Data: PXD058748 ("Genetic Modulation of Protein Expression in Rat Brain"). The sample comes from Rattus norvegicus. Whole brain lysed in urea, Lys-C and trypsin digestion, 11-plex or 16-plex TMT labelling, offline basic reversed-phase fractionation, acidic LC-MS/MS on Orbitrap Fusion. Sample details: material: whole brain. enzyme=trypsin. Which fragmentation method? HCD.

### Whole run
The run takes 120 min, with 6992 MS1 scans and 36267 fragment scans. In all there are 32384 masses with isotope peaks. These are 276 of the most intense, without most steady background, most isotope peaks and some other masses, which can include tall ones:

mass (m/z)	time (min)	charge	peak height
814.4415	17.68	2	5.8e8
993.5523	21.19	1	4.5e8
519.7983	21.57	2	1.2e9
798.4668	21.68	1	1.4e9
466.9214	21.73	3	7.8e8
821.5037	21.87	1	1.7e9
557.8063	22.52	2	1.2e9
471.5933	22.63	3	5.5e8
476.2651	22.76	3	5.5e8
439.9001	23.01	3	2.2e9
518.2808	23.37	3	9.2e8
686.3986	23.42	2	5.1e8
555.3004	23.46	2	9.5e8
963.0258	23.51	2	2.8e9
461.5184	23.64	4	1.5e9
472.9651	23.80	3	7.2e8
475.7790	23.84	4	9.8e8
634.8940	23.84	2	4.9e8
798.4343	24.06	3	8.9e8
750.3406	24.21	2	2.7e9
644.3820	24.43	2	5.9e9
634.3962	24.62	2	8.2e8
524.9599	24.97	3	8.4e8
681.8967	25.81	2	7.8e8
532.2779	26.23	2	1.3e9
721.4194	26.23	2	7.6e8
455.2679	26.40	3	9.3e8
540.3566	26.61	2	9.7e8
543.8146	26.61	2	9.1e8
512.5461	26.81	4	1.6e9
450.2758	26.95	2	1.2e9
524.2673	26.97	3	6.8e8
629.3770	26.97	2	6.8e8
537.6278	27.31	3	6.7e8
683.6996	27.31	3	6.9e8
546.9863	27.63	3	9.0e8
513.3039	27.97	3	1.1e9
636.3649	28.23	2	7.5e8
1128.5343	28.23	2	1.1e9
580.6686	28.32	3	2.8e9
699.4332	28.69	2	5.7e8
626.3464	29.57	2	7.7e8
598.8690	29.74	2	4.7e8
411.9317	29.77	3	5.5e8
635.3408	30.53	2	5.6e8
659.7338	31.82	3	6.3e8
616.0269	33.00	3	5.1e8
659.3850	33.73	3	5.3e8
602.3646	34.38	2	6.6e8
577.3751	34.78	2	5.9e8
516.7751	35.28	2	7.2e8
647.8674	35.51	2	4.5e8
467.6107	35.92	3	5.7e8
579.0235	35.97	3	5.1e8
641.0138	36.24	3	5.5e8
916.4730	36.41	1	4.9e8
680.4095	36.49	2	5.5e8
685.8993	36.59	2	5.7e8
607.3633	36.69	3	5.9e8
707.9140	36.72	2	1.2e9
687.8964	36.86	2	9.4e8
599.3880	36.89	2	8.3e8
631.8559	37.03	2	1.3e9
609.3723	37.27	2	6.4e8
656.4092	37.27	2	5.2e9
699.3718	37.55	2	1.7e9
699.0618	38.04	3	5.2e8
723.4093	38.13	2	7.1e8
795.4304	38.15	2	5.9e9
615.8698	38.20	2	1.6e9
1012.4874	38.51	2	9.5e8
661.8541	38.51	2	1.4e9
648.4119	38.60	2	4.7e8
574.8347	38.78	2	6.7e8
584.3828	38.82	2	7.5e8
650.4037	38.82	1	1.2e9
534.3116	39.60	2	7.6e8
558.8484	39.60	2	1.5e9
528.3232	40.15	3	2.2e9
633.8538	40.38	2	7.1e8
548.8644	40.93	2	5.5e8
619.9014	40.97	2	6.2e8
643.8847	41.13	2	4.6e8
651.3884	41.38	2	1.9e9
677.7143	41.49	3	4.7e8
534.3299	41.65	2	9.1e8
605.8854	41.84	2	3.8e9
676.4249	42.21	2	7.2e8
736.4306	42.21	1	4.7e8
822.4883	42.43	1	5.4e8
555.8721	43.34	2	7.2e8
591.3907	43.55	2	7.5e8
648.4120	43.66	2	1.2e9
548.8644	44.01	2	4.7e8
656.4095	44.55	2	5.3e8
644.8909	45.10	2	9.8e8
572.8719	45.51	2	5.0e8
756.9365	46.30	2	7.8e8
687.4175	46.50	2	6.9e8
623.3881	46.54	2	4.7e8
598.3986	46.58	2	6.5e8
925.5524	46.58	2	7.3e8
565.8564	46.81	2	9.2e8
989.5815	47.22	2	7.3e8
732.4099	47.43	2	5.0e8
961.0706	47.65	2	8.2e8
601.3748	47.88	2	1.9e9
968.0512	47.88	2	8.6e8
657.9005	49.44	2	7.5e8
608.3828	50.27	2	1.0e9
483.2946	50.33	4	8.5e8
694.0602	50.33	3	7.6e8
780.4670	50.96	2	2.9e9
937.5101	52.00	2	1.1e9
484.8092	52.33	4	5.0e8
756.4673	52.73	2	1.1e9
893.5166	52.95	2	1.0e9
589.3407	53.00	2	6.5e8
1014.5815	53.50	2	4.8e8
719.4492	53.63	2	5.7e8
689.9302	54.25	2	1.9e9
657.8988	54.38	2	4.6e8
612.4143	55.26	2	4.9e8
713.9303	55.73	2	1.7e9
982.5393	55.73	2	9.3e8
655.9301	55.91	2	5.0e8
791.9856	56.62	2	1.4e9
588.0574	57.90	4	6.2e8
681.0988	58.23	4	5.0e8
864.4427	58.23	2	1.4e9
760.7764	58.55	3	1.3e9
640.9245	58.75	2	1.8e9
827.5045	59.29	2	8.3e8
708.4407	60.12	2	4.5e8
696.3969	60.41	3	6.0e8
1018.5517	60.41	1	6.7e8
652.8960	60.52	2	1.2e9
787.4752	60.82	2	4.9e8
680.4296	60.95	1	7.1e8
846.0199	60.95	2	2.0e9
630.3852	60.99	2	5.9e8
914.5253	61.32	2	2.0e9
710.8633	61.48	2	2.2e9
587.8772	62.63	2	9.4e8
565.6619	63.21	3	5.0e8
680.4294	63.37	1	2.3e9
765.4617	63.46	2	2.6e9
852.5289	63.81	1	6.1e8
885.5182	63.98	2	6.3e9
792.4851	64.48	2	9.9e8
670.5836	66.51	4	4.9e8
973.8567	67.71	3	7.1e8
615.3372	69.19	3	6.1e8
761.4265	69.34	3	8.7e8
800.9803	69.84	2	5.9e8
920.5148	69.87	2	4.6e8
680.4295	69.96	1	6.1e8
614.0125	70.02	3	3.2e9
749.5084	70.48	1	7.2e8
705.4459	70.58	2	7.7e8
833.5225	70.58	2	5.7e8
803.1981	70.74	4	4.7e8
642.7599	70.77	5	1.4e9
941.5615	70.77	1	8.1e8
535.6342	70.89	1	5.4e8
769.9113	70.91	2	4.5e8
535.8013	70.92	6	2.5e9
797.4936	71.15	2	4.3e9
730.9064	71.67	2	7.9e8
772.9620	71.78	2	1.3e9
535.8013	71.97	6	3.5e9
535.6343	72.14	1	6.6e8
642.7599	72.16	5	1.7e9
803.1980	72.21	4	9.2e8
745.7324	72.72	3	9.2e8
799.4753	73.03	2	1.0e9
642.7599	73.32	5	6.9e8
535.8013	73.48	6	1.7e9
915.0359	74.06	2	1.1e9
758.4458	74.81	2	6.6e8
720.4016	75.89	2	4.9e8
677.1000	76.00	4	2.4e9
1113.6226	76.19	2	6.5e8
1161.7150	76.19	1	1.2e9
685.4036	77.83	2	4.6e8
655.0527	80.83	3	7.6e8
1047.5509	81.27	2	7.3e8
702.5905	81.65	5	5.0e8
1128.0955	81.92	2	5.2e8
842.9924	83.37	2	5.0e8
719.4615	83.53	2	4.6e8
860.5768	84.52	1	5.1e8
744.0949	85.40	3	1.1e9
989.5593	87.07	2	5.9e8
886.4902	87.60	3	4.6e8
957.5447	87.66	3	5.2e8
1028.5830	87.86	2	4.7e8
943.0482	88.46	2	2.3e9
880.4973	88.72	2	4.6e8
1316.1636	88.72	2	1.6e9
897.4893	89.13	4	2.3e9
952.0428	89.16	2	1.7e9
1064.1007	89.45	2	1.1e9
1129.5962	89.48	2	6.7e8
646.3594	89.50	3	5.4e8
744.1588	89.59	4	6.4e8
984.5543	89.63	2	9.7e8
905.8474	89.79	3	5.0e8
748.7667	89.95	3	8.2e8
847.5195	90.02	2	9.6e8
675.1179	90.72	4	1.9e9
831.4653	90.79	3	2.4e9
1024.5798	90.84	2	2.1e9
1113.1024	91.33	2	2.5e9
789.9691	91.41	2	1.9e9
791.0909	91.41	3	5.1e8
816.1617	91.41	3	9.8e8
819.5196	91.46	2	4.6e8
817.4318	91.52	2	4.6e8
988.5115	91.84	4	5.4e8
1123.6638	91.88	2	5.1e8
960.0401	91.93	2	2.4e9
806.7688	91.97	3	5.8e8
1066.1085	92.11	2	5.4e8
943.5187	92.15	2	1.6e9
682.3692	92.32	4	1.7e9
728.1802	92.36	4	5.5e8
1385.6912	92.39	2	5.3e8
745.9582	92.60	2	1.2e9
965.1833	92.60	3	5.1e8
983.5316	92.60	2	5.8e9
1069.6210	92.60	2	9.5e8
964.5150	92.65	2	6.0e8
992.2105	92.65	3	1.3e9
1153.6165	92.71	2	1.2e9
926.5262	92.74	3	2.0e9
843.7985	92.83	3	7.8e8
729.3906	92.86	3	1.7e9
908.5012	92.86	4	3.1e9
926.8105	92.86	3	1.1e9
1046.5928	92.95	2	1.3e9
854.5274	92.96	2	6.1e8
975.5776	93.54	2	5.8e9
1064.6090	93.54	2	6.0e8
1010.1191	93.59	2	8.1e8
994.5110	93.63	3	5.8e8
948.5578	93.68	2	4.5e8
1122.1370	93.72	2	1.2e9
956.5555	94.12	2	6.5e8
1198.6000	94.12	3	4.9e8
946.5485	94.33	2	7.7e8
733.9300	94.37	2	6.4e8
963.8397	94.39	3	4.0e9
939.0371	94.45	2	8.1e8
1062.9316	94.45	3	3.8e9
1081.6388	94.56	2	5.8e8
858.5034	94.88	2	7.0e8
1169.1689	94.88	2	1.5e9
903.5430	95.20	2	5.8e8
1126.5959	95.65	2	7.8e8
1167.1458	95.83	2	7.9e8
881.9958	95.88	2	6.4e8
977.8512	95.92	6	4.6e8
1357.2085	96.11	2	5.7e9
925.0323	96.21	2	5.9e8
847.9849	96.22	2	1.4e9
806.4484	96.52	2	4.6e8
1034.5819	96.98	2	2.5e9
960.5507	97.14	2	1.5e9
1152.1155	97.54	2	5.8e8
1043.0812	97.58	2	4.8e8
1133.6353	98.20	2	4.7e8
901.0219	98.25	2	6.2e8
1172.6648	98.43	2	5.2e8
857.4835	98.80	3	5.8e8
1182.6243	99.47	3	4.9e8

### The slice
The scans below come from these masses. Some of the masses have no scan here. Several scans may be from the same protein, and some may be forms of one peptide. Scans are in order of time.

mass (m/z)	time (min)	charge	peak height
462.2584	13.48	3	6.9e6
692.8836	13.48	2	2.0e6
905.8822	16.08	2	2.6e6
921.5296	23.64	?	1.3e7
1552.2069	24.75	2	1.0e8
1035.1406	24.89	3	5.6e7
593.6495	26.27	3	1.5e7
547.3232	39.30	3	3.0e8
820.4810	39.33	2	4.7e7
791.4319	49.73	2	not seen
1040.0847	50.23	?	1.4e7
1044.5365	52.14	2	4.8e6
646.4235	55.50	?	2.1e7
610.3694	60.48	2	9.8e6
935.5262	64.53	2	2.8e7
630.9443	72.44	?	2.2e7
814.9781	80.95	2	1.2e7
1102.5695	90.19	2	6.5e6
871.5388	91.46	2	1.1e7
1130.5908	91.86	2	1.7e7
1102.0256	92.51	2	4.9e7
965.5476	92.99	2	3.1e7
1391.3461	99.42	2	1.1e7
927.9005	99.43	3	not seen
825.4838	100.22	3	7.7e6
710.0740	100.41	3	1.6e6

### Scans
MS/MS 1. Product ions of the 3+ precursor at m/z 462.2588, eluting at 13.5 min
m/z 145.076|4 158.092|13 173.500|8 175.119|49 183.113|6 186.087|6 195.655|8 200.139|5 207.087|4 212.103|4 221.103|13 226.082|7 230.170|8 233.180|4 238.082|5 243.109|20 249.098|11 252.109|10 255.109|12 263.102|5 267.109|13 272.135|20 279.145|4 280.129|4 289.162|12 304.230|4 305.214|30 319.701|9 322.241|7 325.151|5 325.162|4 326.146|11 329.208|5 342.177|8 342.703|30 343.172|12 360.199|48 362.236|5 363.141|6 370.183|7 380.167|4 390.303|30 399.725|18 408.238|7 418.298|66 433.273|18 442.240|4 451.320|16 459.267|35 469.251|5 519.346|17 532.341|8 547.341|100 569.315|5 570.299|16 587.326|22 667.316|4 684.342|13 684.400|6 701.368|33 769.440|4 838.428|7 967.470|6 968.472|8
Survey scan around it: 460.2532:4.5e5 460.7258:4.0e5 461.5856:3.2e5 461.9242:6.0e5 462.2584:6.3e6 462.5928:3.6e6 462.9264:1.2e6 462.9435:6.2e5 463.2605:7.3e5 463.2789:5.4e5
Likeliest peptide: (tmtpro)-IEHNQVANR
Reliability: confident
Identified fragments: 158.092 (y1-NH3); 175.119 (y1); 186.087 (int. AN); 243.109 (int. NQ); 249.098 (int. EH-H2O); 252.109 (int. HN); 267.109 (int. EH); 272.135 (y2-NH3); 289.162 (y2); 305.214 (tag ion); 342.177 (int. NQV); 342.703 (b3(2+)); 343.172 (y3-NH3); 360.199 (y3); 380.167 (int. HNQ); 390.303 (a1); 399.725 (b4(2+)); 418.298 (b1); 442.240 (y4-NH3); 459.267 (y4); 519.346 (a2); 547.341 (b2); 570.299 (y5-NH3); 587.326 (y5); 684.342 (y6-NH3); 684.400 (b3); 701.368 (y6); 838.428 (y7); 967.470 (y8)

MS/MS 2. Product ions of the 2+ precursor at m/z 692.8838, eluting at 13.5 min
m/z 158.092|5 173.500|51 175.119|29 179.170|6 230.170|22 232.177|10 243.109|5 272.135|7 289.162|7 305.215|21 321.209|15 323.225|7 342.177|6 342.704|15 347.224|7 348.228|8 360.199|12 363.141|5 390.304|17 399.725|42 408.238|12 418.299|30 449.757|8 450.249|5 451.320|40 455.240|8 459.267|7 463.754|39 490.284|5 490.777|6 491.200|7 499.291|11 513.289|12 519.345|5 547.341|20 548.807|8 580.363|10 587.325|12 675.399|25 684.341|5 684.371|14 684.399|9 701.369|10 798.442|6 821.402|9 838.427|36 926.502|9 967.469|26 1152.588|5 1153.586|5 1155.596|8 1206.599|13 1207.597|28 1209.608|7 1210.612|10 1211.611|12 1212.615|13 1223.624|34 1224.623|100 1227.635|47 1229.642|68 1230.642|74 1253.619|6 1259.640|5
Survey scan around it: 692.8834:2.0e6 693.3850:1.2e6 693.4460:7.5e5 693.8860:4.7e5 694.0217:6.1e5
Same neutral mass as scan 1, at another charge and at about the same time. Recurring here: scan 1's y1, y2, y3, y4, y5, y6, y7 and y8.
Likeliest peptide: (tmtpro)-IEHNQVANR
Reliability: confident
Identified fragments: 158.092 (y1-NH3); 175.119 (y1); 272.135 (y2-NH3); 289.162 (y2); 305.215 (tag ion); 342.177 (int. NQV); 360.199 (y3); 390.304 (a1); 399.725 (b4(2+)); 418.299 (b1); 455.240 (b5-NH3(2+)); 459.267 (y4); 463.754 (b5(2+)); 513.289 (b6(2+)); 519.345 (a2); 547.341 (b2); 548.807 (b7(2+)); 587.325 (y5); 684.341 (y6-NH3); 684.371 (prec-NH3(2+)); 684.399 (b3); 701.369 (y6); 798.442 (b4); 821.402 (y7-NH3); 838.427 (y7); 926.502 (b5); 967.469 (y8)

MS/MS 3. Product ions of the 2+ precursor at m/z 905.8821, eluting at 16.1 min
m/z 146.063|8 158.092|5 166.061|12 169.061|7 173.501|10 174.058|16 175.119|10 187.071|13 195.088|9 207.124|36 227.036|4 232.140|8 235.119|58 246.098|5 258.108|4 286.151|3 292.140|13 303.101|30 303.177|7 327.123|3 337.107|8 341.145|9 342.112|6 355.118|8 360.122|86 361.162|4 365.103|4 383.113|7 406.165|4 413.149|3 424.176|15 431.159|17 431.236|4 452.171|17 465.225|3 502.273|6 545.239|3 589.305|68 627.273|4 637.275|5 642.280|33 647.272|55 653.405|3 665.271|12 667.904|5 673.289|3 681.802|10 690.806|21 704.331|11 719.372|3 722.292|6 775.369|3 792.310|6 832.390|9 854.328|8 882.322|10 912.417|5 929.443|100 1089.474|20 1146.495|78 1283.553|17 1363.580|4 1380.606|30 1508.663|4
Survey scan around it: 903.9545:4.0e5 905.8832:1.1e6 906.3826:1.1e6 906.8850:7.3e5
Likeliest peptide: (ac)-MEGAPHGC(cam)PGADSAQAGR
Reliability: confident
Identified fragments: 146.063 (a1); 158.092 (y1-NH3); 169.061 (int. EG-H2O); 174.058 (b1); 175.119 (y1); 187.071 (int. EG); 195.088 (int. HG); 207.124 (int. PH-CO); 232.140 (y2); 235.119 (int. PH); 258.108 (int. EGA); 286.151 (y3-NH3); 292.140 (int. PHG); 303.101 (b2); 303.177 (y3); 341.145 (int. PGAD); 342.112 (b3-H2O); 355.118 (int. HGC(cam)); 360.122 (b3); 413.149 (b4-H2O); 431.159 (b4); 431.236 (y4); 452.171 (int. PHGC(cam)); 465.225 (y10(2+)); 502.273 (y5); 545.239 (y11(2+)); 589.305 (y6); 637.275 (a6); 642.280 (y13(2+)); 665.271 (b6); 681.802 (y14-H2O(2+)); 690.806 (y14(2+)); 704.331 (y7); 722.292 (b7); 775.369 (y8); 832.390 (y9); 854.328 (a8); 882.322 (b8); 912.417 (y10-NH3); 929.443 (y10); 1089.474 (y11); 1146.495 (y12); 1283.553 (y13); 1363.580 (y14-NH3); 1380.606 (y14); 1508.663 (y16)

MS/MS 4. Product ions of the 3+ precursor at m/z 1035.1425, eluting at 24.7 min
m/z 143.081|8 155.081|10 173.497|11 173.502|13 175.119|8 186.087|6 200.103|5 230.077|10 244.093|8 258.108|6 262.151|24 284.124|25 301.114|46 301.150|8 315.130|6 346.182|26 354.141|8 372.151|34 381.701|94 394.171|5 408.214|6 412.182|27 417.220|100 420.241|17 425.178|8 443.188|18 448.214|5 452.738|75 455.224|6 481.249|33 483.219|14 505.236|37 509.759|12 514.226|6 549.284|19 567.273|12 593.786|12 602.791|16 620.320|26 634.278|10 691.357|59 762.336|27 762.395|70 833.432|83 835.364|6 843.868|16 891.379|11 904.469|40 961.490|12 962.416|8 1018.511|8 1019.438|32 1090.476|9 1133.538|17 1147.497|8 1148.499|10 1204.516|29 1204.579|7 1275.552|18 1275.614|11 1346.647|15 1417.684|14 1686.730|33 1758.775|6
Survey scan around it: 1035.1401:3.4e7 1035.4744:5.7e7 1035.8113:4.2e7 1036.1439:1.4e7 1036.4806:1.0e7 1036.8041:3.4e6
Likeliest peptide: (tmtpro)-DEAAAAAGGDAAAAPGEQAGGAGAEGAEGGESR
Reliability: confident
Identified fragments: 143.081 (int. AA); 155.081 (int. PG); 175.119 (y1); 186.087 (int. AGG); 200.103 (int. QA); 230.077 (int. GGD); 244.093 (int. GDA); 258.108 (int. EQ); 262.151 (y2); 284.124 (int. PGE); 301.114 (int. AGGD); 315.130 (int. GEQ); 412.182 (int. PGEQ); 420.241 (b1); 448.214 (y4); 483.219 (int. PGEQA); 505.236 (y5); 549.284 (b2); 620.320 (b3); 634.278 (y6); 691.357 (b4); 762.336 (y8); 762.395 (b5); 833.432 (b6); 843.868 (y19(2+)); 891.379 (y9); 904.469 (b7); 961.490 (b8); 962.416 (y10); 1018.511 (b9); 1019.438 (y11); 1090.476 (y12); 1133.538 (b10); 1147.497 (y13); 1148.499 (y13 13C); 1204.516 (y14); 1204.579 (b11); 1275.552 (y15); 1275.614 (b12); 1346.647 (b13); 1417.684 (b14); 1686.730 (y19)

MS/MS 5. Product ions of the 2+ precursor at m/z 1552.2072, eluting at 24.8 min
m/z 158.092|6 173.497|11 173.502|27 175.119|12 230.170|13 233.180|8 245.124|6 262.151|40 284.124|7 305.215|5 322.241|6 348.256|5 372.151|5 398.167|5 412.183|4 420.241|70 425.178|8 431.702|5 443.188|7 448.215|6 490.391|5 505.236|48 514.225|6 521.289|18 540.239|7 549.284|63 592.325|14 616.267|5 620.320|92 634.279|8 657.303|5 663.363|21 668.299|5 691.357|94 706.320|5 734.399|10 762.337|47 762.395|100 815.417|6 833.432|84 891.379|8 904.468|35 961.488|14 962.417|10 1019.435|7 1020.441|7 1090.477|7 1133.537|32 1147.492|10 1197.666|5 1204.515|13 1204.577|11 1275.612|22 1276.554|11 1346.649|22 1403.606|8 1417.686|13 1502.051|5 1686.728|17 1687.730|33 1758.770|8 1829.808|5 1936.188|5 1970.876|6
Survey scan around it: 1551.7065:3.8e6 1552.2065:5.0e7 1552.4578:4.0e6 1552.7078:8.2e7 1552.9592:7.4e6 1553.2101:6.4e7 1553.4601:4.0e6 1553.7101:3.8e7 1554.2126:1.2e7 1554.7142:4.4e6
The same neutral mass as scan 4, at another charge and at about the same time. The peaks in common include that scan's y8, y9, y10, y11, y12, y13, y14 and y19.
Likeliest peptide: (tmtpro)-DEAAAAAGGDAAAAPGEQAGGAGAEGAEGGESR
Reliability: confident
Identified fragments: 158.092 (y1-NH3); 175.119 (y1); 245.124 (y2-NH3); 262.151 (y2); 284.124 (int. PGE); 305.215 (tag ion); 412.183 (int. PGEQ); 420.241 (b1); 448.215 (y4); 505.236 (y5); 521.289 (a2); 540.239 (int. PGEQAG); 549.284 (b2); 592.325 (a3); 616.267 (y6-H2O); 620.320 (b3); 634.279 (y6); 663.363 (a4); 691.357 (b4); 734.399 (a5); 762.337 (y8); 762.395 (b5); 815.417 (b6-H2O); 833.432 (b6); 891.379 (y9); 904.468 (b7); 961.488 (b8); 962.417 (y10); 1019.435 (y11); 1020.441 (y11 13C); 1090.477 (y12); 1133.537 (b10); 1147.492 (y13); 1204.515 (y14); 1204.577 (b11); 1275.612 (b12); 1346.649 (b13); 1403.606 (y16); 1417.686 (b14); 1686.728 (y19); 1687.730 (y19 13C); 1970.876 (y23)

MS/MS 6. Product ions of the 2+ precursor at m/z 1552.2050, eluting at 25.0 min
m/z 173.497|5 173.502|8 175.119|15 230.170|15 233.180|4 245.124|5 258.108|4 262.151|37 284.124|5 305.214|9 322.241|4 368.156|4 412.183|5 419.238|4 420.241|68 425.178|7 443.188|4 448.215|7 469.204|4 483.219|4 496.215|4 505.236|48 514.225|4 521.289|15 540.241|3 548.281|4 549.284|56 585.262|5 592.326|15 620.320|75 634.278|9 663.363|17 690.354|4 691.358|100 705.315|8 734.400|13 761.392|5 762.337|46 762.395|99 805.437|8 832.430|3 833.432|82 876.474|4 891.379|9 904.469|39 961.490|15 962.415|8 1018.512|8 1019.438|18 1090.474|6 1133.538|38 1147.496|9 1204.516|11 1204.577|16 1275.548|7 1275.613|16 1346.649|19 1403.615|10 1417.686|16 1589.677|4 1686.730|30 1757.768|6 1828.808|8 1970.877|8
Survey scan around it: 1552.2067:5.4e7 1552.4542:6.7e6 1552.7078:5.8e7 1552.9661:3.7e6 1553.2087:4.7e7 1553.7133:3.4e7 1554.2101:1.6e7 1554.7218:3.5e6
Same precursor as scan 5 and at about the same time. The peaks in common include scan 5's y10, y11, y12, y13, y14, y16, y19 and y23.
Likeliest peptide: (tmtpro)-DEAAAAAGGDAAAAPGEQAGGAGAEGAEGGESR
Reliability: confident
Identified fragments: 175.119 (y1); 245.124 (y2-NH3); 258.108 (int. EQ); 262.151 (y2); 284.124 (int. PGE); 305.214 (tag ion); 412.183 (int. PGEQ); 420.241 (b1); 448.215 (y4); 483.219 (int. PGEQA); 505.236 (y5); 521.289 (a2); 540.241 (int. PGEQAG); 549.284 (b2); 592.326 (a3); 620.320 (b3); 634.278 (y6); 663.363 (a4); 691.358 (b4); 705.315 (y7); 734.400 (a5); 762.337 (y8); 762.395 (b5); 805.437 (a6); 833.432 (b6); 876.474 (a7); 891.379 (y9); 904.469 (b7); 961.490 (b8); 962.415 (y10); 1018.512 (b9); 1019.438 (y11); 1090.474 (y12); 1133.538 (b10); 1147.496 (y13); 1204.516 (y14); 1204.577 (b11); 1275.548 (y15); 1275.613 (b12); 1346.649 (b13); 1403.615 (y16); 1417.686 (b14); 1589.677 (y18); 1686.730 (y19); 1757.768 (y20); 1828.808 (y21); 1970.877 (y23)

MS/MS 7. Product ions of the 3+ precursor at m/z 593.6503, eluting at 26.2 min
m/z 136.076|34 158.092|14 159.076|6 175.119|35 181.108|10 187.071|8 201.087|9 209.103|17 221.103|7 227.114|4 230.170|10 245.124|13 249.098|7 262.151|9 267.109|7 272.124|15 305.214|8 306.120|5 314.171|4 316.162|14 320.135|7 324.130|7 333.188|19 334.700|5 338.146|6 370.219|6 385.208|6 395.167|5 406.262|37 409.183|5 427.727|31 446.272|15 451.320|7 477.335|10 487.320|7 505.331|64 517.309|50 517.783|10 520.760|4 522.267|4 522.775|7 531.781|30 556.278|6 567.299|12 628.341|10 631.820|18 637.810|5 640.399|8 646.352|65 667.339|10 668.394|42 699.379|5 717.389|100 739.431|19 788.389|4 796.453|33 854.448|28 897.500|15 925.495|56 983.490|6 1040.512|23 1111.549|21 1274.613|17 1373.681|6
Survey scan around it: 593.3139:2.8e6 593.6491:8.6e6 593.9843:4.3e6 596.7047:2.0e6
Likeliest peptide: (tmtpro)-TVYAGEHAEAIASR
Reliability: confident
Identified fragments: 136.076 (imm(Y)); 158.092 (y1-NH3); 159.076 (int. AS); 175.119 (y1); 181.108 (int. HA-CO); 187.071 (int. GE); 201.087 (int. AE); 209.103 (int. HA); 245.124 (y2-NH3); 249.098 (int. EH-H2O); 262.151 (y2); 267.109 (int. EH); 272.124 (int. AEA); 305.214 (tag ion); 306.120 (int. GEH-H2O); 314.171 (int. EAI); 316.162 (y3-NH3); 320.135 (int. EHA-H2O); 324.130 (int. GEH); 333.188 (y3); 338.146 (int. EHA); 385.208 (int. AEAI); 395.167 (int. AGEH); 406.262 (b1); 409.183 (int. HAEA); 427.727 (y8(2+)); 446.272 (y4); 477.335 (a2); 487.320 (b2-H2O); 505.331 (b2); 517.309 (y5); 520.760 (y10(2+)); 522.775 (b7-H2O(2+)); 531.781 (b7(2+)); 556.278 (y11(2+)); 567.299 (b8(2+)); 628.341 (y6-H2O); 631.820 (b9(2+)); 637.810 (y12(2+)); 640.399 (a3); 646.352 (y6); 667.339 (b10(2+)); 668.394 (b3); 699.379 (y7-H2O); 717.389 (y7); 739.431 (b4); 796.453 (b5); 854.448 (y8); 897.500 (a6); 925.495 (b6); 983.490 (y9); 1040.512 (y10); 1111.549 (y11); 1274.613 (y12); 1373.681 (y13)

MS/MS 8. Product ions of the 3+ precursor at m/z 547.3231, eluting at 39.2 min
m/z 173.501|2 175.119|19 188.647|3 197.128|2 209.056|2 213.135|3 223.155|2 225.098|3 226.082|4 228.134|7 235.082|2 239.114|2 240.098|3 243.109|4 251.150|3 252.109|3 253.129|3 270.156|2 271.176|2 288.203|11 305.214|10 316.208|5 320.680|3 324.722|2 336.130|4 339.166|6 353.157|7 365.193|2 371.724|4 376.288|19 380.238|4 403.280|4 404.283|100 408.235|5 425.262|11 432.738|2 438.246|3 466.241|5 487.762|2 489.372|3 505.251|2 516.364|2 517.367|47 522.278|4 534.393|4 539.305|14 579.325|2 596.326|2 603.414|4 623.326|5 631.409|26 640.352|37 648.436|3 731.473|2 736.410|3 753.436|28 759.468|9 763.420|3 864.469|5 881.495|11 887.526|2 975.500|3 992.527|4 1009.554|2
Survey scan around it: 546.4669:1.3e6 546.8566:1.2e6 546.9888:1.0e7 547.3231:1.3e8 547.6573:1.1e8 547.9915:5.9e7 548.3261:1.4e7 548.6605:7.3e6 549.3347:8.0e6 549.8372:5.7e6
Likeliest peptide: (tmtpro)-VLNQQLTNHIR
Reliability: confident
Identified fragments: 175.119 (y1); 213.135 (y3(2+)); 223.155 (int. HI-CO); 228.134 (int. LN); 243.109 (int. NQ); 251.150 (int. HI); 252.109 (int. NH); 270.156 (y4(2+)); 271.176 (y2-NH3); 288.203 (y2); 305.214 (tag ion); 320.680 (y5(2+)); 353.157 (int. TNH); 365.193 (int. NHI); 376.288 (a1); 404.283 (b1); 408.235 (y3-NH3); 425.262 (y3); 432.738 (y7-NH3(2+)); 466.241 (int. LTNH); 489.372 (a2); 517.367 (b2); 522.278 (y4-NH3); 539.305 (y4); 603.414 (a3); 623.326 (y5-NH3); 631.409 (b3); 640.352 (y5); 731.473 (a4); 736.410 (y6-NH3); 753.436 (y6); 759.468 (b4); 864.469 (y7-NH3); 881.495 (y7); 887.526 (b5); 992.527 (y8-NH3); 1009.554 (y8)

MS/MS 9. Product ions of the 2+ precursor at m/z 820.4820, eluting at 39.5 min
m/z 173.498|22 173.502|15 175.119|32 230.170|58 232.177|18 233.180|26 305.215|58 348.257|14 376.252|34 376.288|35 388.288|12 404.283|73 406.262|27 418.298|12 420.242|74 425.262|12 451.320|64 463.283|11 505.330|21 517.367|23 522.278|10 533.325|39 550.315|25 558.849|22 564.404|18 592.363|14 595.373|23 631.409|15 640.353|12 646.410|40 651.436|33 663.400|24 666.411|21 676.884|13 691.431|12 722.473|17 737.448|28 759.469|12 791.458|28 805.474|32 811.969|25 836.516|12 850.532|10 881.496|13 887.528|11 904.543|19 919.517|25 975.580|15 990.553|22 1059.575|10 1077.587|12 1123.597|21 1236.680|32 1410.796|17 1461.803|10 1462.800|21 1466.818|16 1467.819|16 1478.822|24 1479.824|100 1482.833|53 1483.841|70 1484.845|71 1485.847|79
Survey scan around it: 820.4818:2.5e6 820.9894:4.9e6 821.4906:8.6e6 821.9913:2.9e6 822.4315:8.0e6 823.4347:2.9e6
The same neutral mass as scan 8, at another charge and at about the same time. Recurring here: that scan's b2, b3, b4, b5, y1, y3, y5 and y7.
Likeliest peptide: (tmtpro)-VLNQQLTNHIR
Reliability: confident
Identified fragments: 175.119 (y1); 305.215 (tag ion); 376.288 (a1); 404.283 (b1); 425.262 (y3); 517.367 (b2); 522.278 (y4-NH3); 631.409 (b3); 640.353 (y5); 676.884 (b9(2+)); 759.469 (b4); 811.969 (prec-NH3(2+)); 881.496 (y7); 887.528 (b5); 1123.597 (y9); 1236.680 (y10)

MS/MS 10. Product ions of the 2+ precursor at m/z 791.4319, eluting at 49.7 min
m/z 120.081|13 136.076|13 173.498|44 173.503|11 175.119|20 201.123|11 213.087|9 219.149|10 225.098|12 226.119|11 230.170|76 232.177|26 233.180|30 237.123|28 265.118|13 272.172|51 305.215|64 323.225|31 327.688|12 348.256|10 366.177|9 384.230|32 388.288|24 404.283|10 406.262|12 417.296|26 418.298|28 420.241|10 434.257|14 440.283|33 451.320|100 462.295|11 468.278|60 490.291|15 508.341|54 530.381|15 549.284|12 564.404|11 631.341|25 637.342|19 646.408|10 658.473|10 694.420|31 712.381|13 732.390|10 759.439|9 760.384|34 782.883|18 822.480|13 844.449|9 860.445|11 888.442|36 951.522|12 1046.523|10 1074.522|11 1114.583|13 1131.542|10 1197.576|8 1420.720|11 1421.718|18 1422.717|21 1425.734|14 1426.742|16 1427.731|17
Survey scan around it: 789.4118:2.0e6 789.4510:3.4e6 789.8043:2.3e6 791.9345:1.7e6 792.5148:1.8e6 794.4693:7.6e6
Likeliest peptide: none found

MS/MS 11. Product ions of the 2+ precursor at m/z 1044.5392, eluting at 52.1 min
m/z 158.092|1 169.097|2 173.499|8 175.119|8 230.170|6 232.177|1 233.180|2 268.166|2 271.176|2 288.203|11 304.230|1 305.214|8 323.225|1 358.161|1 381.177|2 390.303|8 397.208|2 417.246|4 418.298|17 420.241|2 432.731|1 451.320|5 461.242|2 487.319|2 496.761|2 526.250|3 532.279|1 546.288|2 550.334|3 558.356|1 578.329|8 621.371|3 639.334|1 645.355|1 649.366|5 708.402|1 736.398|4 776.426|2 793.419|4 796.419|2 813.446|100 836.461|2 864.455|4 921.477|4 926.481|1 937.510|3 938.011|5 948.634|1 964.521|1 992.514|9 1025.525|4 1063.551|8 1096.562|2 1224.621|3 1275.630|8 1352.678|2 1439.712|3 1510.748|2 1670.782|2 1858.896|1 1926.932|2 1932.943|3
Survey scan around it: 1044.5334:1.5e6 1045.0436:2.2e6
Likeliest peptide: (tmtpro)-LC(cam)ASGAGAAPDPAVEEIR
Reliability: confident
Identified fragments: 158.092 (y1-NH3); 169.097 (int. AP); 175.119 (y1); 268.166 (int. PAV); 271.176 (y2-NH3); 288.203 (y2); 305.214 (tag ion); 358.161 (int. VEE); 381.177 (int. APDP); 390.303 (a1); 397.208 (int. PAVE); 417.246 (y3); 418.298 (b1); 526.250 (int. PAVEE); 546.288 (y4); 550.334 (a2); 578.329 (b2); 621.371 (a3); 639.334 (y13-H2O(2+)); 645.355 (y5); 649.366 (b3); 708.402 (a4); 736.398 (b4); 793.419 (b5); 796.419 (y7-NH3); 813.446 (y7); 836.461 (a6); 864.455 (b6); 921.477 (b7); 964.521 (a8); 992.514 (b8); 1025.525 (y9); 1063.551 (b9); 1096.562 (y10); 1224.621 (y12); 1275.630 (b11); 1352.678 (y14); 1439.712 (y15); 1510.748 (y16); 1670.782 (y17)

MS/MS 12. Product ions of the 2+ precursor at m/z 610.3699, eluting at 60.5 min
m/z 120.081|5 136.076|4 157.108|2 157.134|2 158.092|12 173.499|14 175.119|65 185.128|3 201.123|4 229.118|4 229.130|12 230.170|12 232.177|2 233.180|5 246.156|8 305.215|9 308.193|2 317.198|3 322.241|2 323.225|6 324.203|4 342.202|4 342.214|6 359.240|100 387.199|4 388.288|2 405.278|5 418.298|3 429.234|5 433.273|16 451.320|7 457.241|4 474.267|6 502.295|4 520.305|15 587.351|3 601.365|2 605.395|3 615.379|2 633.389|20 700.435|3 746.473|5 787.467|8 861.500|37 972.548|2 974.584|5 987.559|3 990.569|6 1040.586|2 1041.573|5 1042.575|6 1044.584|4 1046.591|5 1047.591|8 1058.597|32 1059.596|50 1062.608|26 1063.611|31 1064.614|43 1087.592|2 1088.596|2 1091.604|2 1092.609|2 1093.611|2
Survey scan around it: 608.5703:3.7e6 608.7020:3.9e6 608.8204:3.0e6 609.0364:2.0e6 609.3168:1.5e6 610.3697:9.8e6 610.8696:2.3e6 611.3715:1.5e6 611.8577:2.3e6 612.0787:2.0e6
Likeliest peptide: (tmtpro)-QSLLDLAR
Reliability: confident
Identified fragments: 157.108 (y1-H2O); 157.134 (int. LA-CO); 158.092 (y1-NH3); 175.119 (y1); 185.128 (int. LA); 201.123 (int. SL); 229.118 (int. LD); 229.130 (y2-NH3); 246.156 (y2); 305.215 (tag ion); 342.202 (int. LLD); 342.214 (y3-NH3); 359.240 (y3); 405.278 (a1); 429.234 (int. SLLD); 433.273 (b1); 457.241 (y4-NH3); 474.267 (y4); 502.295 (b2-H2O); 520.305 (b2); 587.351 (y5); 601.365 (prec-H2O(2+)); 605.395 (a3); 615.379 (b3-H2O); 633.389 (b3); 700.435 (y6); 746.473 (b4); 787.467 (y7); 861.500 (b5); 974.584 (b6)

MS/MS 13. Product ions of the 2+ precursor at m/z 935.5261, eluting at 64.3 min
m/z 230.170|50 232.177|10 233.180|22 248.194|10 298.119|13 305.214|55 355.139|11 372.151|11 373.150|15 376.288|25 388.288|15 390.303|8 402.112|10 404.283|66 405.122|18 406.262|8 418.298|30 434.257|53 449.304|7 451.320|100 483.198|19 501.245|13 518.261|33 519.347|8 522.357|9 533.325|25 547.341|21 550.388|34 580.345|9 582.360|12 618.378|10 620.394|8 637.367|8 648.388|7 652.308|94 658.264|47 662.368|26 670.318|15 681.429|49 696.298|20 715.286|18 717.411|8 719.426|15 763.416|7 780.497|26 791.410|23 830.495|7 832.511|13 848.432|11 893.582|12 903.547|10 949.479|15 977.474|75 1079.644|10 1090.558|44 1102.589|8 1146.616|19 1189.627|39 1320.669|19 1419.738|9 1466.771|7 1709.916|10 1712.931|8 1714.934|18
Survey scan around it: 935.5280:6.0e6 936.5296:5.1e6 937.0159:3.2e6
Likeliest peptide: (tmtpro)-VEEEGEIVMVK(tmtpro)
Reliability: confident
Identified fragments: 305.214 (tag ion); 376.288 (a1); 404.283 (b1); 451.320 (y1); 533.325 (b2); 550.388 (y2); 662.368 (b3); 681.429 (y3); 763.416 (a4); 780.497 (y4); 791.410 (b4); 848.432 (b5); 893.582 (y5); 949.479 (a6); 977.474 (b6); 1079.644 (y7); 1090.558 (b7); 1189.627 (b8); 1320.669 (b9); 1419.738 (b10); 1466.771 (y10)

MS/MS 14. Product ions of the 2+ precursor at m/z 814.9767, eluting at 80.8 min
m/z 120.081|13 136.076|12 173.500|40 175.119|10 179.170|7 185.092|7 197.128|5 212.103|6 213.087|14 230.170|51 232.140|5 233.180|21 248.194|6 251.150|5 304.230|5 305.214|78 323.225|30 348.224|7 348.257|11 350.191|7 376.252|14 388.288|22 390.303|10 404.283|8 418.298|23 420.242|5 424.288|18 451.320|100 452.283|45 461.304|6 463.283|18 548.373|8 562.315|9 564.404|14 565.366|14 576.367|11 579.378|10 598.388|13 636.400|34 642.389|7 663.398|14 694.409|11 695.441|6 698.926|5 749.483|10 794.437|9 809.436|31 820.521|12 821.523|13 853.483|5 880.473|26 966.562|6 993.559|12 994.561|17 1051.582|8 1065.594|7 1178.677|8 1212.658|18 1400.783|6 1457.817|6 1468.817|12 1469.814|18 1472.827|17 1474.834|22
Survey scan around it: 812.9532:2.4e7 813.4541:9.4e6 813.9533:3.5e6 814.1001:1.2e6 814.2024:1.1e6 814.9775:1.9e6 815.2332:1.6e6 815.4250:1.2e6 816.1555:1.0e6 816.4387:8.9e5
Likeliest peptide: (tmtpro)-FLEDALGQK(tmtpro)
Reliability: confident
Identified fragments: 120.081 (imm(F)); 305.214 (tag ion); 424.288 (a1); 451.320 (y1); 452.283 (b1); 565.366 (b2); 579.378 (y2); 636.400 (y3); 694.409 (b3); 749.483 (y4); 809.436 (b4); 820.521 (y5); 880.473 (b5); 993.559 (b6)

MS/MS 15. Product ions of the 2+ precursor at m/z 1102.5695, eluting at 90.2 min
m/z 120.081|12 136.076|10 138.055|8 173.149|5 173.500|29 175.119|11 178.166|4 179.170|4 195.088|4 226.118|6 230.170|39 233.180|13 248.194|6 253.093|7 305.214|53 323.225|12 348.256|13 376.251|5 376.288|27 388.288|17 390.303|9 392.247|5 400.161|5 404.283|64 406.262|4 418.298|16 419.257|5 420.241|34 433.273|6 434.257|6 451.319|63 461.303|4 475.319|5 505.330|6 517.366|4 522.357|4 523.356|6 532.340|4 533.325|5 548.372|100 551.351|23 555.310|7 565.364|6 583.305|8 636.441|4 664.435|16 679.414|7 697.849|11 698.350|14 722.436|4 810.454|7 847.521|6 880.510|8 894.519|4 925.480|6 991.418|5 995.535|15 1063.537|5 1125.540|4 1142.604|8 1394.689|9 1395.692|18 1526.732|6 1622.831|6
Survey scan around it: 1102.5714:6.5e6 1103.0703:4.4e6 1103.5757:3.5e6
Likeliest peptide: (tmtpro)-VFITDDFHDMMPK(tmtpro)
Reliability: confident
Identified fragments: 120.081 (imm(F)); 253.093 (int. HD); 305.214 (tag ion); 376.288 (a1); 400.161 (int. DFH); 404.283 (b1); 451.319 (y1); 523.356 (a2); 548.372 (y2); 551.351 (b2); 636.441 (a3); 664.435 (b3); 679.414 (y3); 697.849 (b9(2+)); 698.350 (b9(2+) 13C); 810.454 (y4); 880.510 (b5); 925.480 (y5); 995.535 (b6); 1142.604 (b7); 1394.689 (b9)

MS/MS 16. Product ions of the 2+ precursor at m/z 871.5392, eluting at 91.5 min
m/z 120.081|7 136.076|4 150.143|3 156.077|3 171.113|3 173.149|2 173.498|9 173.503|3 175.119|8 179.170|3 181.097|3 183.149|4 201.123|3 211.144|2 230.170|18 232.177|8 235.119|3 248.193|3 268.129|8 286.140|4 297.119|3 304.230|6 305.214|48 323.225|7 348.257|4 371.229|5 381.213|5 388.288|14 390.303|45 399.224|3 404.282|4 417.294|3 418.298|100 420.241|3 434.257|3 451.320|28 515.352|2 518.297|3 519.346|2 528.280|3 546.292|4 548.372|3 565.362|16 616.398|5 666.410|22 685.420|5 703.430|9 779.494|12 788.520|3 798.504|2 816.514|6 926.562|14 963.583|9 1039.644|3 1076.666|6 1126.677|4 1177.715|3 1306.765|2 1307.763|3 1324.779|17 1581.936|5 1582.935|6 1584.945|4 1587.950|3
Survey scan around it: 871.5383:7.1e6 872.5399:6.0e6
Likeliest peptide: (tmtpro)-IFTLPSVTAGK(tmtpro)
Reliability: fairly confident
Identified fragments: 120.081 (imm(F)); 183.149 (int. LP-CO); 201.123 (int. VT); 211.144 (int. LP); 305.214 (tag ion); 390.303 (a1); 399.224 (int. TLPS); 418.298 (b1); 451.320 (y1); 565.362 (b2); 666.410 (b3); 779.494 (b4); 963.583 (b6); 1076.666 (y8); 1177.715 (y9); 1306.765 (y10-H2O); 1307.763 (y10-NH3); 1324.779 (y10)

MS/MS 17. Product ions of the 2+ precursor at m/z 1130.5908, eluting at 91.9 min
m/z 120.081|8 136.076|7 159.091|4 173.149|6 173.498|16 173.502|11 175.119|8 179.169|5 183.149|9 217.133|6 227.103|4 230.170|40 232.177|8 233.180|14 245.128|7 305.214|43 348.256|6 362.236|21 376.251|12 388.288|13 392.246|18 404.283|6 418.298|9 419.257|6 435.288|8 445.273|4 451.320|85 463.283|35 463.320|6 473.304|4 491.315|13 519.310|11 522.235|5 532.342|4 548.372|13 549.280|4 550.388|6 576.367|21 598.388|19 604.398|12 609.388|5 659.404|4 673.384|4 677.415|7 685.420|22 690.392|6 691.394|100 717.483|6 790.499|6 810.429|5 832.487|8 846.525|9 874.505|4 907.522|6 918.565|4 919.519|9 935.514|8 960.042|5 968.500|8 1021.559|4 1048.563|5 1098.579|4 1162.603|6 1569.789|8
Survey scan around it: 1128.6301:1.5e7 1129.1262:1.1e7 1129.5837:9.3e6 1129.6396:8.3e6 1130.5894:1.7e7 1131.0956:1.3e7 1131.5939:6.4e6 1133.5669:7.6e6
Likeliest peptide: (tmtpro)-GTIDPFYNESFSFK(tmtpro)
Reliability: confident
Identified fragments: 120.081 (imm(F)); 136.076 (imm(Y)); 217.133 (int. PF-CO); 245.128 (int. PF); 305.214 (tag ion); 362.236 (b1); 435.288 (a2); 445.273 (b2-H2O); 451.320 (y1); 463.283 (b2); 522.235 (int. PFYN); 548.372 (a3); 576.367 (b3); 598.388 (y2); 673.384 (b4-H2O); 685.420 (y3); 691.394 (b4); 832.487 (y4); 907.522 (a6); 919.519 (y5); 935.514 (b6); 1048.563 (y6); 1098.579 (b7); 1162.603 (y7); 1569.789 (y10)

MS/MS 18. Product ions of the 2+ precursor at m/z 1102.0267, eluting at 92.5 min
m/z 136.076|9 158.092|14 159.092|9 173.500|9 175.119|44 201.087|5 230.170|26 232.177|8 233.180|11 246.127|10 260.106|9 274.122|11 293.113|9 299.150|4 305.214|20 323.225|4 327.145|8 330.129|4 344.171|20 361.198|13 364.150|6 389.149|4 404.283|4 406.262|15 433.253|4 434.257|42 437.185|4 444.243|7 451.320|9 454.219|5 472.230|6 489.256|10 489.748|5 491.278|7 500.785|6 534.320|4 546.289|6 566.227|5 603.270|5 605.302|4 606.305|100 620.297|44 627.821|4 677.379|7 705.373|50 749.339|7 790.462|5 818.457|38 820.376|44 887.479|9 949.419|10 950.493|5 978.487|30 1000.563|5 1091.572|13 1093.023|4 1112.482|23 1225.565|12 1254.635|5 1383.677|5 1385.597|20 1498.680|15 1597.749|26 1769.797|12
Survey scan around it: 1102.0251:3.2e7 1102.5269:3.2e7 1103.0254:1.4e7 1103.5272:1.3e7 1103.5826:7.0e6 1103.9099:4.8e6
Likeliest peptide: (tmtpro)-EGDVIC(cam)IYEAEMQWR
Reliability: confident
Identified fragments: 136.076 (imm(Y)); 158.092 (y1-NH3); 159.092 (imm(W)); 175.119 (y1); 201.087 (int. EA); 246.127 (int. IC(cam)-CO); 260.106 (int. MQ); 274.122 (int. IC(cam)); 293.113 (int. YE); 305.214 (tag ion); 330.129 (int. EAE); 344.171 (y2-NH3); 361.198 (y2); 364.150 (int. YEA); 389.149 (int. EMQ); 406.262 (a1); 434.257 (b1); 437.185 (int. C(cam)IY); 472.230 (y3-NH3); 489.256 (y3); 491.278 (b2); 566.227 (int. C(cam)IYE); 603.270 (y4-NH3); 606.305 (b3); 620.297 (y4); 677.379 (a4); 705.373 (b4); 749.339 (y5); 790.462 (a5); 818.457 (b5); 820.376 (y6); 949.419 (y7); 950.493 (a6); 978.487 (b6); 1091.572 (b7); 1093.023 (prec-H2O(2+)); 1112.482 (y8); 1225.565 (y9); 1254.635 (b8); 1383.677 (b9); 1385.597 (y10); 1498.680 (y11); 1597.749 (y12); 1769.797 (y14)

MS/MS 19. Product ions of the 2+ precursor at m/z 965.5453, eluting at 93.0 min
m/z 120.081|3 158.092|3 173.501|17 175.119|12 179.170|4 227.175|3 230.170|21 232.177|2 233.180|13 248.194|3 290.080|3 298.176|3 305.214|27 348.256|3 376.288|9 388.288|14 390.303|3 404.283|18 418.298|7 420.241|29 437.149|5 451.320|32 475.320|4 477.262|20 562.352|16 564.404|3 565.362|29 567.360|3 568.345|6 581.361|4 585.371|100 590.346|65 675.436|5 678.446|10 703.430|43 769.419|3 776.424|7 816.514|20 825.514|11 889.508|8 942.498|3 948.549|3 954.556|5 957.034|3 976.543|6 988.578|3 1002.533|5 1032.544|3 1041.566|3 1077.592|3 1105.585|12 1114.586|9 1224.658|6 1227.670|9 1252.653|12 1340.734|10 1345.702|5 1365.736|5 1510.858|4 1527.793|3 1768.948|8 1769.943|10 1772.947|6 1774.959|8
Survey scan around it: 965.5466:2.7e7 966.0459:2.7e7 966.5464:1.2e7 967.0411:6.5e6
Likeliest peptide: (tmtpro)-DGIILC(cam)EFINK(tmtpro)
Reliability: fairly confident
Identified fragments: 120.081 (imm(F)); 227.175 (int. II); 290.080 (int. C(cam)E); 305.214 (tag ion); 420.241 (b1); 437.149 (int. C(cam)EF); 451.320 (y1); 477.262 (b2); 562.352 (a3); 565.362 (y2); 590.346 (b3); 675.436 (a4); 678.446 (y3); 703.430 (b4); 816.514 (b5); 825.514 (y4); 948.549 (a6); 954.556 (y5); 957.034 (prec-NH3(2+)); 976.543 (b6); 1077.592 (a7); 1105.585 (b7); 1114.586 (y6); 1224.658 (a8); 1227.670 (y7); 1252.653 (b8); 1365.736 (b9); 1510.858 (y10)

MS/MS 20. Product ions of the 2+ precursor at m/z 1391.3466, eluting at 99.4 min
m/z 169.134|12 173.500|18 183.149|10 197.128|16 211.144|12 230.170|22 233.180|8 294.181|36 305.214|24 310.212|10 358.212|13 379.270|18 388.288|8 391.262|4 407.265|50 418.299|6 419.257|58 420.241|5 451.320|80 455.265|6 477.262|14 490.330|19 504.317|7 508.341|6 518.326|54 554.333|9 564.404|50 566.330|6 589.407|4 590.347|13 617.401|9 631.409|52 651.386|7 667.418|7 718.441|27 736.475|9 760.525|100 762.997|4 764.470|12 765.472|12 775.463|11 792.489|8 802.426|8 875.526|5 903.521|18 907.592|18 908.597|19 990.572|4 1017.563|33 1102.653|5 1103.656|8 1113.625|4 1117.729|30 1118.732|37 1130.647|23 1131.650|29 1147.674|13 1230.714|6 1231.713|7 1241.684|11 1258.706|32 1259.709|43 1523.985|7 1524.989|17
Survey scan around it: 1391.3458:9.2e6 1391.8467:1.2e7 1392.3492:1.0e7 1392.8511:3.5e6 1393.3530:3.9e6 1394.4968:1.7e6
Likeliest peptide: (tmtpro)-NVLSGQNLQPPVIPLFPVIK(tmtpro)
Reliability: confident
Identified fragments: 169.134 (int. PV-CO); 183.149 (int. IP-CO); 197.128 (int. PV); 211.144 (int. IP); 294.181 (int. PPV); 305.214 (tag ion); 310.212 (int. PVI); 358.212 (int. PLF); 391.262 (a1); 407.265 (int. PPVI); 419.257 (b1); 451.320 (y1); 455.265 (int. PLFP); 490.330 (a2); 504.317 (int. PPVIP); 518.326 (b2); 554.333 (int. PLFPV); 564.404 (y2); 617.401 (int. PPVIPL); 631.409 (b3); 667.418 (int. PVIPLF); 718.441 (b4); 760.525 (y4); 775.463 (b5); 875.526 (a6); 903.521 (b6); 907.592 (y5); 908.597 (y5 13C); 1017.563 (b7); 1102.653 (a8); 1113.625 (b8-NH3); 1117.729 (y7); 1118.732 (y7 13C); 1130.647 (b8); 1131.650 (b8 13C); 1230.714 (a9); 1231.713 (a9 13C); 1241.684 (b9-NH3); 1258.706 (b9); 1259.709 (b9 13C); 1523.985 (y11)

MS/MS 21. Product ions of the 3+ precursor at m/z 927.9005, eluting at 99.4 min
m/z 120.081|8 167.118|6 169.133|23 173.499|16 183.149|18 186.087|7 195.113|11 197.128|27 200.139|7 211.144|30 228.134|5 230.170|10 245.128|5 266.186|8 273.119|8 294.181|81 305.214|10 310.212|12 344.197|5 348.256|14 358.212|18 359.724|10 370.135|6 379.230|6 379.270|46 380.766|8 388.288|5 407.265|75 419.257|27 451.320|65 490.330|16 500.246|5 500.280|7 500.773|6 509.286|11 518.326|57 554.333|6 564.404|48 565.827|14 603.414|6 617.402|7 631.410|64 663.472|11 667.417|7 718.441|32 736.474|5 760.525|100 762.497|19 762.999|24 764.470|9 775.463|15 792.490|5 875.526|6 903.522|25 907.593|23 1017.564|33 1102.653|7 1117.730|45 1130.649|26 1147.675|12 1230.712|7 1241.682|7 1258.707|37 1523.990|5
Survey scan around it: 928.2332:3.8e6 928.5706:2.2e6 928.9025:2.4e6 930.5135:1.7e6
The same neutral mass as scan 20, in a different charge state and at about the same time. Shared peaks include scan 20's b8, b9, y1, y2, y4, y5, y7 and y11.
Likeliest peptide: (tmtpro)-NVLSGQNLQPPVIPLFPVIK(tmtpro)
Reliability: confident
Identified fragments: 120.081 (imm(F)); 167.118 (int. PP-CO); 169.133 (int. PV-CO); 183.149 (int. IP-CO); 186.087 (int. GQ); 195.113 (int. PP); 197.128 (int. PV); 200.139 (int. NL-CO); 211.144 (int. IP); 228.134 (int. NL); 245.128 (int. FP); 273.119 (int. SGQ); 294.181 (int. PPV); 305.214 (tag ion); 310.212 (int. PVI); 344.197 (int. FPV); 358.212 (int. PLF); 380.766 (y4(2+)); 407.265 (int. PPVI); 419.257 (b1); 451.320 (y1); 490.330 (a2); 518.326 (b2); 554.333 (int. PLFPV); 564.404 (y2); 603.414 (a3); 617.402 (int. PPVIPL); 631.410 (b3); 663.472 (y3); 667.417 (int. PVIPLF); 718.441 (b4); 760.525 (y4); 762.497 (y11(2+)); 762.999 (y11(2+) 13C); 775.463 (b5); 875.526 (a6); 903.522 (b6); 907.593 (y5); 1017.564 (b7); 1102.653 (a8); 1117.730 (y7); 1130.649 (b8); 1230.712 (a9); 1241.682 (b9-NH3); 1258.707 (b9); 1523.990 (y11)

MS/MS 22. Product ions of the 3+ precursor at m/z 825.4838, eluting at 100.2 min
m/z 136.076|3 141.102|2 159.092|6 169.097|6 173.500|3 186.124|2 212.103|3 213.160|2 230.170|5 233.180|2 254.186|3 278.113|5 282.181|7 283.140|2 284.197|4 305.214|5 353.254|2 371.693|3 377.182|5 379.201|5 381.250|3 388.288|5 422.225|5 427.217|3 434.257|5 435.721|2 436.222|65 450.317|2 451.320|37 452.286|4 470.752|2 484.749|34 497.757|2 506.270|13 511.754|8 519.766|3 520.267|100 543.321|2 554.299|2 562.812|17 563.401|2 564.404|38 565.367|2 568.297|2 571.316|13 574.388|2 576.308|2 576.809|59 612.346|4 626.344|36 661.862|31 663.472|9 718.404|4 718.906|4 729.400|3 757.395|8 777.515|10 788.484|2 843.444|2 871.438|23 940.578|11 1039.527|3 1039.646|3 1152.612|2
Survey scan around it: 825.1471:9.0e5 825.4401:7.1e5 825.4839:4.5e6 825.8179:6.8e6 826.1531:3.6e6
Likeliest peptide: (tmtpro)-EHWNPAIVALVYNVLK(tmtpro)
Reliability: confident
Identified fragments: 136.076 (imm(Y)); 141.102 (int. PA-CO); 159.092 (imm(W)); 169.097 (int. PA); 212.103 (int. NP); 213.160 (int. IV); 278.113 (int. YN); 282.181 (int. PAI); 283.140 (int. NPA); 284.197 (int. AIV); 305.214 (tag ion); 377.182 (int. VYN); 379.201 (b3(2+)); 381.250 (int. PAIV); 427.217 (b4-H2O(2+)); 434.257 (b1); 436.222 (b4(2+)); 451.320 (y1); 452.286 (int. PAIVA); 484.749 (b5(2+)); 511.754 (b6-NH3(2+)); 520.267 (b6(2+)); 543.321 (a2); 564.404 (y2); 565.367 (int. PAIVAL); 568.297 (b7-NH3(2+)); 571.316 (b2); 576.809 (b7(2+)); 626.344 (b8(2+)); 661.862 (b9(2+)); 663.472 (y3); 718.404 (b10(2+)); 718.906 (b10(2+) 13C); 729.400 (a3); 757.395 (b3); 777.515 (y4); 843.444 (a4); 871.438 (b4); 940.578 (y5); 1039.527 (b6); 1039.646 (y6); 1152.612 (b7)

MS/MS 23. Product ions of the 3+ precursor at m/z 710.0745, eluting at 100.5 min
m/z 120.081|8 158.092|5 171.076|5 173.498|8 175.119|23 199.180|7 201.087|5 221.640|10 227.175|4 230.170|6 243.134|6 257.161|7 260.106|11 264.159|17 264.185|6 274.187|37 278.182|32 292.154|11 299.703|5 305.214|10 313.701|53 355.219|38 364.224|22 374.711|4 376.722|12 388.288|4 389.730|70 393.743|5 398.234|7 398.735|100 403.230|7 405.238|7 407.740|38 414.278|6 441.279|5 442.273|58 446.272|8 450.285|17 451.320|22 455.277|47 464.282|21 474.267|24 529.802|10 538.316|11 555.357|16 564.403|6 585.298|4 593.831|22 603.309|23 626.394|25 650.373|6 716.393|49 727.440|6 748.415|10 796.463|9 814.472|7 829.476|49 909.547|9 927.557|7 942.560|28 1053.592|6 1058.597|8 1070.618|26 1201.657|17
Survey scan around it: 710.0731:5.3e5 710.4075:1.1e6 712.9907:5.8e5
Likeliest peptide: (tmtpro)-HLATSLMQLLLEAEVR
Reliability: confident
Identified fragments: 158.092 (y1-NH3); 175.119 (y1); 199.180 (int. LL-CO); 201.087 (int. EA); 221.640 (b1(2+)); 227.175 (int. LL); 243.134 (int. LE); 257.161 (y2-NH3); 260.106 (int. MQ); 274.187 (y2); 278.182 (b2(2+)); 305.214 (tag ion); 313.701 (b3(2+)); 355.219 (b4-H2O(2+)); 364.224 (b4(2+)); 398.735 (b5-H2O(2+)); 403.230 (y3); 407.740 (b5(2+)); 414.278 (a1); 442.273 (b1); 455.277 (b6-H2O(2+)); 464.282 (b6(2+)); 474.267 (y4); 529.802 (b7(2+)); 555.357 (b2); 585.298 (y5-H2O); 593.831 (b8(2+)); 603.309 (y5); 626.394 (b3); 650.373 (b9(2+)); 716.393 (y6); 727.440 (b4); 796.463 (b5-H2O); 814.472 (b5); 829.476 (y7); 909.547 (b6-H2O); 927.557 (b6); 942.560 (y8); 1053.592 (y9-NH3); 1058.597 (b7); 1070.618 (y9); 1201.657 (y10)

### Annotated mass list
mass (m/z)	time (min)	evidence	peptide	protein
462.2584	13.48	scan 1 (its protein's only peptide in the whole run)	(tmtpro)-IEHNQVANR	Tmpo (rests on one peptide)
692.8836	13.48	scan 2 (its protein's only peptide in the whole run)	(tmtpro)-IEHNQVANR	Tmpo (rests on one peptide)
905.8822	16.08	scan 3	(ac)-MEGAPHGC(cam)PGADSAQAGR	Nubp1
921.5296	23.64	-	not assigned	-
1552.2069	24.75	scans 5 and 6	(tmtpro)-DEAAAAAGGDAAAAPGEQAGGAGAEGAEGGESR	Marcks
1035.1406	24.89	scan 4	(tmtpro)-DEAAAAAGGDAAAAPGEQAGGAGAEGAEGGESR	Marcks
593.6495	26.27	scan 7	(tmtpro)-TVYAGEHAEAIASR	Sptbn4
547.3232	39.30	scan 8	(tmtpro)-VLNQQLTNHIR	Dnm1 (or a close relative)
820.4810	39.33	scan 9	(tmtpro)-VLNQQLTNHIR	Dnm1 (or a close relative)
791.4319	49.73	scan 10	not assigned	-
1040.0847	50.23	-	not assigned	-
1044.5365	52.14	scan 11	(tmtpro)-LC(cam)ASGAGAAPDPAVEEIR	Nubp1
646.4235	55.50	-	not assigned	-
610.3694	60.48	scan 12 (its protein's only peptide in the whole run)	(tmtpro)-QSLLDLAR	Bcat2 (rests on one peptide)
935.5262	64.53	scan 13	(tmtpro)-VEEEGEIVMVK(tmtpro)	Rapgef2
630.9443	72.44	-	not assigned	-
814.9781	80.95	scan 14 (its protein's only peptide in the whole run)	(tmtpro)-FLEDALGQK(tmtpro)	Ripor1 (rests on one peptide)
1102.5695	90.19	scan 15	(tmtpro)-VFITDDFHDMMPK(tmtpro)	Hsp90b1
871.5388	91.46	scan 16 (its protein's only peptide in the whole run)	(tmtpro)-IFTLPSVTAGK(tmtpro)	Adgrg3 (rests on one peptide)
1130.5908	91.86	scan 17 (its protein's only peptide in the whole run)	(tmtpro)-GTIDPFYNESFSFK(tmtpro)	Syt17 (rests on one peptide)
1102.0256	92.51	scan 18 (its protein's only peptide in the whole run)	(tmtpro)-EGDVIC(cam)IYEAEMQWR	Ndufb10 (rests on one peptide)
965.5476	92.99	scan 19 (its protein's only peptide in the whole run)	(tmtpro)-DGIILC(cam)EFINK(tmtpro)	Cnn1 (rests on one peptide)
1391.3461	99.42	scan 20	(tmtpro)-NVLSGQNLQPPVIPLFPVIK(tmtpro)	Rapgef2
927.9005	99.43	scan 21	(tmtpro)-NVLSGQNLQPPVIPLFPVIK(tmtpro)	Rapgef2
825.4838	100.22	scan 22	(tmtpro)-EHWNPAIVALVYNVLK(tmtpro)	Ppp2r5e
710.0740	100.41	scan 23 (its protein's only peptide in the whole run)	(tmtpro)-HLATSLMQLLLEAEVR	Exoc6b (rests on one peptide)

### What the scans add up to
- Scans 3 and 11: 2 peptides of Cytosolic Fe-S cluster assembly factor NUBP1 (Nubp1, Q5I0L4). These scans cover residues 1-18 and 30-47 of its 320 residues.
- Scans 13, 20 and 21: 2 peptides of Rap guanine nucleotide exchange factor 2 (Rapgef2, F1M386). These scans cover residues 245-255 and 855-874 of its 1496 residues.